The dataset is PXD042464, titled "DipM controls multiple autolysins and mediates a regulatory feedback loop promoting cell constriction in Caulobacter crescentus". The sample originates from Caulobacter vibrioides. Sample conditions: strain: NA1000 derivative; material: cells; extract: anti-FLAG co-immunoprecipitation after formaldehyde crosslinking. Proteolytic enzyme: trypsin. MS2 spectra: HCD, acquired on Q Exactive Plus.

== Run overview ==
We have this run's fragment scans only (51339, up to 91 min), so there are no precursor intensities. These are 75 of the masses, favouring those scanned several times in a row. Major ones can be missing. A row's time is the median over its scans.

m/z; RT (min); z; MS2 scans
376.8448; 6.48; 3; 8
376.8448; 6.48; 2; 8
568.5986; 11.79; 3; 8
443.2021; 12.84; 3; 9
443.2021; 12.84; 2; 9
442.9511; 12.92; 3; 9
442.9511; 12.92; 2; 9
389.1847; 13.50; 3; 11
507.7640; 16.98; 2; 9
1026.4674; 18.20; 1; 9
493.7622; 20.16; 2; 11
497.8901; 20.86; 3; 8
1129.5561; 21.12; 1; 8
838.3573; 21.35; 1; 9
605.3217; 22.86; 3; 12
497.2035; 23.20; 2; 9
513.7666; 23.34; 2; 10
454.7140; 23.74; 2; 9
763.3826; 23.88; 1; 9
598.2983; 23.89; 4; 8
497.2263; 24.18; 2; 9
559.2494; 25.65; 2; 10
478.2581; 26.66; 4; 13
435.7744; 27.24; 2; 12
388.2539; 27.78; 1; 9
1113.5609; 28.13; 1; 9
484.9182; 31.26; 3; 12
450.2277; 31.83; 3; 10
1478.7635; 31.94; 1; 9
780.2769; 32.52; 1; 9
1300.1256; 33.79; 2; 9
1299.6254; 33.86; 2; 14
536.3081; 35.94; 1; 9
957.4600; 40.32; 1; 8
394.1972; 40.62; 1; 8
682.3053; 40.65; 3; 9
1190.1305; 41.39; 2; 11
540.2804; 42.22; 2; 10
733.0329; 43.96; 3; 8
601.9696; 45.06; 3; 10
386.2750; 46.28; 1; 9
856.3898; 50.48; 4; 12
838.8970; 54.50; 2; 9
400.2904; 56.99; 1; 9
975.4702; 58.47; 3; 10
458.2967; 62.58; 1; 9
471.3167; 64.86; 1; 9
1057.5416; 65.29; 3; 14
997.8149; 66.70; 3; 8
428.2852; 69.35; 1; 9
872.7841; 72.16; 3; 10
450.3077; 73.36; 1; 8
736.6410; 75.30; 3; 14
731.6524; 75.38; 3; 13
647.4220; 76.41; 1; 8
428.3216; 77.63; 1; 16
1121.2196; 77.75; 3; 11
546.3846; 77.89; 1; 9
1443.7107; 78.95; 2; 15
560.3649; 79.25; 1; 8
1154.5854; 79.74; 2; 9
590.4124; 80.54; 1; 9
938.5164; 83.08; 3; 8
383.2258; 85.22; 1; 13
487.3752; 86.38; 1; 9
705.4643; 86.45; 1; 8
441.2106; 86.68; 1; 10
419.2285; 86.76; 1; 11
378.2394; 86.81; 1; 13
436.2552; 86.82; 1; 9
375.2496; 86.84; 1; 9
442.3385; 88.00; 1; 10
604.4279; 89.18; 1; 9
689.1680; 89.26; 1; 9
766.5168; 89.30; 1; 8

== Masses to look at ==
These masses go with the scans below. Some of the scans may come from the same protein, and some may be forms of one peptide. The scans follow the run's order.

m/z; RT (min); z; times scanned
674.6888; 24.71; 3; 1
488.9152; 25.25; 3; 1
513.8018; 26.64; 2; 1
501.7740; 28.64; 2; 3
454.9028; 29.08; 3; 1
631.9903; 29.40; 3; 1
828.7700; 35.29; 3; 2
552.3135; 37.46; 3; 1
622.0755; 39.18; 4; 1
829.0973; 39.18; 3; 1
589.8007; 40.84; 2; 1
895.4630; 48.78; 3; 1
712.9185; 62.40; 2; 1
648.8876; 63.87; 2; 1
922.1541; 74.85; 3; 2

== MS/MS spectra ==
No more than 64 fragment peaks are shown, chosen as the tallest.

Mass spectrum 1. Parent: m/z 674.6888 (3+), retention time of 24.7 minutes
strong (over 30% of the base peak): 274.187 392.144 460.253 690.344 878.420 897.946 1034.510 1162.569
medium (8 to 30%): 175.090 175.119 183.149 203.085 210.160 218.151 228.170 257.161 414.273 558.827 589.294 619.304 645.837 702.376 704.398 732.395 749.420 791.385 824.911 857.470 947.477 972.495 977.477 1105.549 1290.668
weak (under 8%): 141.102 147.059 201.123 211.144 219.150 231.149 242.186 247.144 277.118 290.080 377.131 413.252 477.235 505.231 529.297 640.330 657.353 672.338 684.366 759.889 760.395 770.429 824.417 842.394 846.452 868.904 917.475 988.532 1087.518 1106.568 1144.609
Likeliest peptide: KVFEDLKGAGVSTTEGEVR [0.99]
Protein: DUF1476 domain-containing protein (CCNA_02575, A0A0H3CAW0)
Matched peaks:
mz,ion
175.119,y1
274.187,y2
460.253,y4
589.294,y5
690.344,y6
791.385,y7
878.420,y8
977.477,y9
1034.510,y10
1105.549,y11
1162.569,y12
1290.668,y13
645.837,y13++
702.376,y14++
759.889,y15++
824.417,y16++
897.946,y17++
947.477,y18++
228.170,b2
619.304,b5
732.395,b6
988.532,b9
257.161,y2-NH3
672.338,y6-H2O
1087.518,y11-H2O
210.160,b2-H2O
211.144,b2-NH3
704.398,a6
219.150,int. VF-CO
242.186,int. LK
247.144,int. VF
277.118,int. FE
392.144,int. FED
505.231,int. FEDL
760.395,y15++ isotope

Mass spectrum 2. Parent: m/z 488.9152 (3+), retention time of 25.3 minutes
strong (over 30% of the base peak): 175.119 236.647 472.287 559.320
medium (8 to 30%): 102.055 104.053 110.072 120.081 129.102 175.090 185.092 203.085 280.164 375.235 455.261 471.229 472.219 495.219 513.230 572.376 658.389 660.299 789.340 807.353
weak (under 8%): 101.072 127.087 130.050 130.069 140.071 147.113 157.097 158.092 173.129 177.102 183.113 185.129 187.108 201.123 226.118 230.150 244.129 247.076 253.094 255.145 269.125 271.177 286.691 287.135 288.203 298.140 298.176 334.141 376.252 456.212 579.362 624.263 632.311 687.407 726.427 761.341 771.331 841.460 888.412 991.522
Likeliest peptide: ETDKGFEVSPSIR [0.99]
Protein: Nucleoside phosphorylase (CCNA_02349, A0A0H3C8U9)
Matched peaks:
mz,ion
175.119,y1
288.203,y2
375.235,y3
472.287,y4
236.647,y4++
559.320,y5
280.164,y5++
658.389,y6
991.522,y9
807.353,b7
158.092,y1-NH3
271.177,y2-NH3
455.261,y4-NH3
456.212,b4-H2O
513.230,b5-H2O
660.299,b6-H2O
789.340,b7-H2O
888.412,b8-H2O
102.055,a1
157.097,int. SP-CO
173.129,int. SI-CO
183.113,int. SI-H2O
185.092,int. SP
187.108,int. VS
201.123,int. SI
244.129,int. DK
298.176,int. PSI
334.141,int. GFE
120.081,imm F

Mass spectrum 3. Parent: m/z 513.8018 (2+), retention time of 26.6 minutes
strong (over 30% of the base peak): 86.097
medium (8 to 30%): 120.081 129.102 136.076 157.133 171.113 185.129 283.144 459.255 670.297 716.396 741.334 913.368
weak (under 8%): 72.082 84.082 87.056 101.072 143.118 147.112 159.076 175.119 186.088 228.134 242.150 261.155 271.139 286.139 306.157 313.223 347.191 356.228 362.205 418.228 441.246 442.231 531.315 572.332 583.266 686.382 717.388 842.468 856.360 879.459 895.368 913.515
Likeliest peptide: IAGVNIPTNK [0.99]
Protein: Small ribosomal subunit protein uS13 (rpsM, B8H4F6)
Matched peaks:
mz,ion
147.112,y1
261.155,y2
362.205,y3
459.255,y4
572.332,y5
686.382,y6
842.468,y8
913.515,y9
185.129,b2
242.150,b3
129.102,y1-H2O
441.246,y4-H2O
442.231,y4-NH3
157.133,a2
228.134,int. NI
271.139,int. GVN
72.082,imm V
84.082,imm K-NH3
86.097,imm L/I
87.056,imm N
Further peaks fit a co-eluting peptide: LGDASYNMR [z=2] - b2 171.113, y1 175.119, b3 286.139, y2 306.157, y4 583.266, y5 670.297, y6 741.334, y7 856.360

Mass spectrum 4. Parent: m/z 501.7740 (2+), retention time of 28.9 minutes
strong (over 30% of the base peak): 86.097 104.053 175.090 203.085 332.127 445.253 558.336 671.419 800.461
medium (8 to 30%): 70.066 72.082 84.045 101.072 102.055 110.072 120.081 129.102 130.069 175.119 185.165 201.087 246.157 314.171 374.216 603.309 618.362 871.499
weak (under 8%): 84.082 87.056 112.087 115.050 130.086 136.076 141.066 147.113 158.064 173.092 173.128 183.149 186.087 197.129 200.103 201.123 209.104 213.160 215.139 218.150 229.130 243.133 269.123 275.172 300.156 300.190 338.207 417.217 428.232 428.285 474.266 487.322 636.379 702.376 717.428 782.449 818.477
Likeliest peptide: MAELLAQAR [0.99]
Protein: DUF1476 domain-containing protein (CCNA_02575, A0A0H3CAW0)
Matched peaks:
mz,ion
175.119,y1
246.157,y2
374.216,y3
445.253,y4
558.336,y5
671.419,y6
800.461,y7
871.499,y8
203.085,b2
332.127,b3
229.130,y2-NH3
782.449,y7-H2O
175.090,a2
173.092,int. AE-CO
200.103,int. AQ
201.087,int. AE
215.139,int. EL-CO
243.133,int. EL
314.171,int. AEL
84.045,imm E-H2O
86.097,imm L/I
101.072,imm Q
102.055,imm E
104.053,imm M
112.087,imm R-NH3

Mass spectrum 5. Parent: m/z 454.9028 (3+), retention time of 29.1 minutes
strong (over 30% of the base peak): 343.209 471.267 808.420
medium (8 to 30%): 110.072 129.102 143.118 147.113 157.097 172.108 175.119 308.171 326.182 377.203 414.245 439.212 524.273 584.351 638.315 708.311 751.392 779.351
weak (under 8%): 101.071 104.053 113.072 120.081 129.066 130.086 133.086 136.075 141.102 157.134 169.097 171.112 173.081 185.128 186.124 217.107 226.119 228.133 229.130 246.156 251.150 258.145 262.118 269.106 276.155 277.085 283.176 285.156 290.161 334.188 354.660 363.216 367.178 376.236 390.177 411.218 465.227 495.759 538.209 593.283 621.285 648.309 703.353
Likeliest peptide: GIHMPGDALGAPAR [0.99]
Protein: Nucleoside phosphorylase (CCNA_02349, A0A0H3C8U9)
Matched peaks:
mz,ion
175.119,y1
246.156,y2
343.209,y3
172.108,y3++
414.245,y4
471.267,y5
584.351,y6
171.112,b2
308.171,b3
439.212,b4
593.283,b6
708.311,b7
354.660,b7++
779.351,b8
390.177,b8++
229.130,y2-NH3
326.182,y3-NH3
290.161,b3-H2O
143.118,a2
411.218,a4
101.071,int. GA-CO
129.066,int. GA
141.102,int. AP-CO
157.134,int. AL-CO
169.097,int. AP
185.128,int. AL
226.119,int. GAP
251.150,int. IH
269.106,int. HM
104.053,imm M
110.072,imm H

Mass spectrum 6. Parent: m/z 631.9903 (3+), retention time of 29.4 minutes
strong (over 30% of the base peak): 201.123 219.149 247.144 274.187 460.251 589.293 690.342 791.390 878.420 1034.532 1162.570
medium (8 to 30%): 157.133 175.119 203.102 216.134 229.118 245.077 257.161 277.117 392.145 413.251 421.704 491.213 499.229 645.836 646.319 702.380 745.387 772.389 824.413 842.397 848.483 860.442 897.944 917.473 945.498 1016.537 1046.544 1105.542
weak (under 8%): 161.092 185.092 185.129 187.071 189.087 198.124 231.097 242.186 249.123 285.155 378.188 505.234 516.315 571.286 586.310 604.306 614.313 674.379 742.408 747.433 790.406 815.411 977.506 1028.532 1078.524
Compared with scan 1, the neutral mass is about 128.10 Da lighter. Shared peaks include that scan's y7, y8, y11, y12, y13++, y14++, y16++ and y17++. Shifted by that mass: that scan's b5 to 491.213 (b4 here), b9 to 860.442 (b8 here).
Likeliest peptide: VFEDLKGAGVSTTEGEVR [0.99]
Protein: DUF1476 domain-containing protein (CCNA_02575, A0A0H3CAW0)
Matched peaks:
mz,ion
175.119,y1
274.187,y2
460.251,y4
589.293,y5
690.342,y6
791.390,y7
878.420,y8
1105.542,y11
1162.570,y12
645.836,y13++
702.380,y14++
824.413,y16++
897.944,y17++
247.144,b2
491.213,b4
860.442,b8
917.473,b9
1016.537,b10
257.161,y2-NH3
571.286,y5-H2O
815.411,y16-H2O++
772.389,b7-NH3
219.149,a2
161.092,int. ST-CO
185.092,int. TT-H2O
187.071,int. EG
189.087,int. ST
201.123,int. DL-CO
203.102,int. TT
229.118,int. DL
231.097,int. TE
242.186,int. LK
245.077,int. ED
249.123,int. FE-CO
277.117,int. FE
285.155,int. GAGV
392.145,int. FED

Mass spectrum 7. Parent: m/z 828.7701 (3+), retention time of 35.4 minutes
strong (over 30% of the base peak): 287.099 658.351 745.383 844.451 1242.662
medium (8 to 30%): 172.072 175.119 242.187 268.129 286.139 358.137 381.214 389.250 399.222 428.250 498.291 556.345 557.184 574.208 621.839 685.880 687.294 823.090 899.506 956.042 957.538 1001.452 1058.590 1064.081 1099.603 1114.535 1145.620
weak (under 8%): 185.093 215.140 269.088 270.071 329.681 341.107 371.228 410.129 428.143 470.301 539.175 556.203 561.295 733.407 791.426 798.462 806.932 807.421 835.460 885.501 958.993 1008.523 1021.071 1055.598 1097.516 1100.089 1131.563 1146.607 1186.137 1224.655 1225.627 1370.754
Likeliest peptide: NGDASEIKGELKPSTLVSPGDTIR [0.99]
Protein: Polysaccharide export protein (CCNA_00168, A0A0H3C4L8)
Matched peaks:
mz,ion
175.119,y1
389.250,y3
561.295,y5
658.351,y6
329.681,y6++
745.383,y7
844.451,y8
957.538,y9
1058.590,y10
1145.620,y11
1242.662,y12
621.839,y12++
1370.754,y13
685.880,y13++
835.460,y16++
899.506,y17++
956.042,y18++
1064.081,y20++
1099.603,y21++
733.407,y21+++
172.072,b2
287.099,b3
358.137,b4
574.208,b6
687.294,b7
1001.452,b10
1114.535,b11
1224.655,y12-H2O
269.088,b3-H2O
270.071,b3-NH3
341.107,b4-NH3
428.143,b5-NH3
556.203,b6-H2O
557.184,b6-NH3
1097.516,b11-NH3
823.090,prec-NH3+++
185.093,int. PS
215.140,int. TL
242.187,int. IK
268.129,int. PST-H2O
286.139,int. PST
371.228,int. EIK
399.222,int. PSTL
428.250,int. EIKG
498.291,int. PSTLV

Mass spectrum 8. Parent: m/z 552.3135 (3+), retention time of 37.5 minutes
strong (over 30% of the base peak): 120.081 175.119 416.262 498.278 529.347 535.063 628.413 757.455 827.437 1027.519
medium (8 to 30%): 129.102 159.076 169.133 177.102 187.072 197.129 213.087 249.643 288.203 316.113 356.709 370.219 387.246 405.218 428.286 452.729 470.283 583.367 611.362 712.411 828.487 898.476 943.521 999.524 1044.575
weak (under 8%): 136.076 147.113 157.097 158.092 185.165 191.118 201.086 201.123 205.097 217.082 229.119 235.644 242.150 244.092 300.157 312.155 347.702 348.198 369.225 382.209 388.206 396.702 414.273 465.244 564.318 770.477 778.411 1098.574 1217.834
Likeliest peptide: RVNQLTDAEVLQIR [0.99]
Protein: Small ribosomal subunit protein uS13 (rpsM, B8H4F6)
Matched peaks:
mz,ion
175.119,y1
288.203,y2
416.262,y3
529.347,y4
628.413,y5
757.455,y6
828.487,y7
943.521,y8
1044.575,y9
370.219,b3
498.278,b4
249.643,b4++
611.362,b5
712.411,b6
356.709,b6++
827.437,b7
898.476,b8
1027.519,b9
158.092,y1-NH3
120.081,b2-NH3++
177.102,b3-NH3++
347.702,b6-H2O++
348.198,b6-NH3++
405.218,b7-H2O++
470.283,a4
583.367,a5
999.524,a9
159.076,int. DA-CO
187.072,int. DA
201.086,int. AE
201.123,int. EV-CO
217.082,int. TD
229.119,int. EV
242.150,int. QL
300.157,int. AEV
316.113,int. DAE

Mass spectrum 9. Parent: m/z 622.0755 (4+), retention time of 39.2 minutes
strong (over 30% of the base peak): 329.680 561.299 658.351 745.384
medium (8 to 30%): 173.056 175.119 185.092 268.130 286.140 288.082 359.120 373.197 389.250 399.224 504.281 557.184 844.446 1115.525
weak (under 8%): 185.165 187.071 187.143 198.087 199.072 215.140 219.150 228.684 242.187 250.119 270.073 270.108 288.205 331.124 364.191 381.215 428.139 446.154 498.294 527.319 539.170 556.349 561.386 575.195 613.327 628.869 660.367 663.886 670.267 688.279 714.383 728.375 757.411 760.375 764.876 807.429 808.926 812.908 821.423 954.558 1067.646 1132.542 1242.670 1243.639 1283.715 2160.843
Compared with scan 7, the neutral mass is about 0.98 Da heavier. Recurring here: that scan's y1, y3, y5, y6, y6++, y7, y8 and y12. Shifted by that mass: scan 7's b2 to 173.056, b3 to 288.082, b4 to 359.120, b6 to 575.195, b7 to 688.279.
Likeliest peptide: N(deam)GDASEIKGELKPSTLVSPGDTIR [0.99]
Protein: Polysaccharide export protein (CCNA_00168, A0A0H3C4L8)
Matched peaks:
mz,ion
175.119,y1
288.205,y2
389.250,y3
504.281,y4
561.299,y5
658.351,y6
329.680,y6++
745.384,y7
373.197,y7++
844.446,y8
1242.670,y12
173.056,b2
288.082,b3
359.120,b4
446.154,b5
575.195,b6
688.279,b7
1115.525,b11
764.876,b15++
821.423,b16++
364.191,y7-H2O++
613.327,y12-NH3++
270.073,b3-H2O
428.139,b5-H2O
557.184,b6-H2O
670.267,b7-H2O
812.908,b16-NH3++
331.124,a4
185.092,int. PS
187.071,int. DA
187.143,int. TL-CO
215.140,int. TL
242.187,int. IK
268.130,int. PST-H2O
270.108,int. PGD
286.140,int. PST
399.224,int. PSTL
498.294,int. PSTLV

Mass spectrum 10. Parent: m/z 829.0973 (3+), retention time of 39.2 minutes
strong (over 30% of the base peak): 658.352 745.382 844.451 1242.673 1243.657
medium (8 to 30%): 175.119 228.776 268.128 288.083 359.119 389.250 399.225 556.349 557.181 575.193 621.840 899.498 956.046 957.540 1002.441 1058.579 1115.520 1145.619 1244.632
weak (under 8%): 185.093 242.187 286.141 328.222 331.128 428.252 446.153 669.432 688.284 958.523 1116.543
Same neutral mass as scan 9, in a different charge state and at about the same time. Shared peaks include scan 9's b7, b11, y1, y3, y6, y7, y8 and y12.
Likeliest peptide: N(deam)GDASEIKGELKPSTLVSPGDTIR [0.98]
Protein: Polysaccharide export protein (CCNA_00168, A0A0H3C4L8)
Matched peaks:
mz,ion
175.119,y1
389.250,y3
658.352,y6
745.382,y7
844.451,y8
957.540,y9
1058.579,y10
1145.619,y11
1242.673,y12
621.840,y12++
899.498,y17++
956.046,y18++
288.083,b3
359.119,b4
446.153,b5
575.193,b6
688.284,b7
1002.441,b10
1115.520,b11
557.181,b6-H2O
331.128,a4
185.093,int. PS
242.187,int. IK
268.128,int. PST-H2O
286.141,int. PST
399.225,int. PSTL
428.252,int. EIKG

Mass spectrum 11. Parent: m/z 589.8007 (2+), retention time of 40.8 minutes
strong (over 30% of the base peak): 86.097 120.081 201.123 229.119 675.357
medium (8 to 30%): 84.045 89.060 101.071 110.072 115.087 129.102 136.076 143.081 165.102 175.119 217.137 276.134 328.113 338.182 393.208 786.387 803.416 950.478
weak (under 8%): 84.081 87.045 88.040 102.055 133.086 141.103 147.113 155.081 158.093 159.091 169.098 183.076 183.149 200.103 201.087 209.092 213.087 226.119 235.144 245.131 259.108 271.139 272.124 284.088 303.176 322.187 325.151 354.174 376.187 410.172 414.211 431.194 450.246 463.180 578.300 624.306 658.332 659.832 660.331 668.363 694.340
Likeliest peptide: DLFQPQQFR [0.99]
Protein: Succinate dehydrogenase hydrophobic membrane anchor subunit (CCNA_03643, A0A0H3CDM8)
Matched peaks:
mz,ion
175.119,y1
322.187,y2
450.246,y3
578.300,y4
675.357,y5
338.182,y5++
803.416,y6
950.478,y7
229.119,b2
376.187,b3
158.093,y1-NH3
658.332,y5-NH3
786.387,y6-NH3
88.040,a1
201.123,a2
226.119,int. QP
276.134,int. FQ
84.045,imm Q-NH3
86.097,imm L/I
101.071,imm Q
120.081,imm F

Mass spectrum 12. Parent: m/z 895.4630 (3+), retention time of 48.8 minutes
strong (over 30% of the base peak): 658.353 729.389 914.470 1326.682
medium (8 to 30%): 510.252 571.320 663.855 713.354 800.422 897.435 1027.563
Likeliest peptide: VSTQDGVATVTLADPTTLNAASPEVAR [0.90]
Protein: Enoyl-CoA hydratase (CCNA_01927, A0A0H3C7R8)
Matched peaks:
mz,ion
571.320,y5
658.353,y6
729.389,y7
800.422,y8
914.470,y9
1027.563,y10
663.855,y13++
897.435,y9-NH3

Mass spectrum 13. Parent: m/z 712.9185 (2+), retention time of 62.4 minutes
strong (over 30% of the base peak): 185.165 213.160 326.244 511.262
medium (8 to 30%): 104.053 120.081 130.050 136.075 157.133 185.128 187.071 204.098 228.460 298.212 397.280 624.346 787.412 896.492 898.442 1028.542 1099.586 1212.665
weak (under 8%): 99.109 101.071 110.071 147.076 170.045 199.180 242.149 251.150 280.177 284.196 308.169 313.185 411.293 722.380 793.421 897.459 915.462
Likeliest peptide: VLIALQYIHGIGQ [0.99]
Protein: Small ribosomal subunit protein uS13 (rpsM, B8H4F6)
Matched peaks:
mz,ion
147.076,y1
204.098,y2
511.262,y5
624.346,y6
787.412,y7
915.462,y8
1028.542,y9
1099.586,y10
1212.665,y11
213.160,b2
326.244,b3
397.280,b4
130.050,y1-NH3
187.071,y2-NH3
898.442,y8-NH3
185.165,a2
157.133,int. IA-CO
185.128,int. IA
242.149,int. LQ
251.150,int. IH
298.212,int. LIA
308.169,int. IHG
313.185,int. ALQ
101.071,imm Q
110.071,imm H
136.075,imm Y

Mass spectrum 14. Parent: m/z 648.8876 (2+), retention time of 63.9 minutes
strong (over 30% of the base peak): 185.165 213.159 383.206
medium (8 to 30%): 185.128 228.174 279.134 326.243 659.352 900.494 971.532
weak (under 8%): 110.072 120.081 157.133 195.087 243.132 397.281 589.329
Relative to scan 13, this peptide measures about 128.06 Da lighter. Shared peaks include that scan's b2, b3 and b4. Shifted by that mass: that scan's y5 to 383.206 (y4 here), y7 to 659.352 (y6 here), y9 to 900.494 (y8 here), y10 to 971.532 (y9 here).
Likeliest peptide: VLIALQYIHGIG [0.90]
Protein: Small ribosomal subunit protein uS13 (rpsM, B8H4F6)
Matched peaks:
mz,ion
383.206,y4
659.352,y6
900.494,y8
971.532,y9
213.159,b2
326.243,b3
397.281,b4
185.165,a2
157.133,int. IA-CO
185.128,int. IA
195.087,int. HG
110.072,imm H

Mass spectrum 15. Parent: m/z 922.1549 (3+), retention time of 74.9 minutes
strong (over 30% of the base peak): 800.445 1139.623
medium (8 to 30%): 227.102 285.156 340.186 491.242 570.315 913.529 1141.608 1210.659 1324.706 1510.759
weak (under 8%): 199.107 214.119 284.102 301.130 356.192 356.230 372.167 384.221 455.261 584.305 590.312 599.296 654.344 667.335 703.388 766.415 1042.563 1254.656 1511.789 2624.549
Likeliest peptide: AVGGVAETVTAANIWNAPELPIVGMGAR [0.99]
Protein: pyridoxal kinase (CCNA_00256, A0A0H3C5I0)
Matched peaks:
mz,ion
491.242,y5
590.312,y6
703.388,y7
800.445,y8
913.529,y9
1042.563,y10
1139.623,y11
570.315,y11++
1210.659,y12
1324.706,y13
1510.759,y14
285.156,b4
384.221,b5
455.261,b6
584.305,b7
1254.656,b14
654.344,y13-NH3++
667.335,b8-H2O
766.415,b9-H2O
356.230,a5
199.107,int. PE-CO
214.119,int. VGG
227.102,int. PE
301.130,int. WN
340.186,int. PEL
372.167,int. WNA

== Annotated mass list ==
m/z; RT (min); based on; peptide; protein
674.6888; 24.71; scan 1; KVFEDLKGAGVSTTEGEVR; DUF1476 domain-containing protein (A0A0H3CAW0)
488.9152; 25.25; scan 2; ETDKGFEVSPSIR; Nucleoside phosphorylase (A0A0H3C8U9)
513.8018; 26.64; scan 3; IAGVNIPTNK; rpsM
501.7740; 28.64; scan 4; MAELLAQAR; DUF1476 domain-containing protein (A0A0H3CAW0)
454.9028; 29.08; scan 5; GIHMPGDALGAPAR; Nucleoside phosphorylase (A0A0H3C8U9)
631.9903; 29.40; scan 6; VFEDLKGAGVSTTEGEVR; DUF1476 domain-containing protein (A0A0H3CAW0)
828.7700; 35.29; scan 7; NGDASEIKGELKPSTLVSPGDTIR; Polysaccharide export protein (A0A0H3C4L8)
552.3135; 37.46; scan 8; RVNQLTDAEVLQIR; rpsM
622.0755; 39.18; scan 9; N(deam)GDASEIKGELKPSTLVSPGDTIR; Polysaccharide export protein (A0A0H3C4L8)
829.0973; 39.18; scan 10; N(deam)GDASEIKGELKPSTLVSPGDTIR; Polysaccharide export protein (A0A0H3C4L8)
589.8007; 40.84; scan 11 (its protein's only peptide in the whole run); DLFQPQQFR; Succinate dehydrogenase hydrophobic membrane anchor subunit (A0A0H3CDM8) (rests on one peptide)
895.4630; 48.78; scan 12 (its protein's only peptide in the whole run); VSTQDGVATVTLADPTTLNAASPEVAR; Enoyl-CoA hydratase (A0A0H3C7R8) (rests on one peptide)
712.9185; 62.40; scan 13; VLIALQYIHGIGQ; rpsM
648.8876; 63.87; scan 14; VLIALQYIHGIG; rpsM
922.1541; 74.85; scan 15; AVGGVAETVTAANIWNAPELPIVGMGAR; pyridoxal kinase (A0A0H3C5I0)

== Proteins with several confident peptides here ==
- Scans 1, 4 and 6: 3 peptides of DUF1476 domain-containing protein (CCNA_02575, A0A0H3CAW0). These scans cover residues 69-87 and 90-98 of its 104 residues.
- Scans 2 and 5: 2 peptides of Nucleoside phosphorylase (CCNA_02349, A0A0H3C8U9). These scans cover residues 132-144 and 158-171 of its 299 residues.
- Scans 3, 8, 13 and 14: 4 peptides of Small ribosomal subunit protein uS13 (rpsM, B8H4F6). These scans cover residues 4-13, 15-27 and 44-57 of its 122 residues.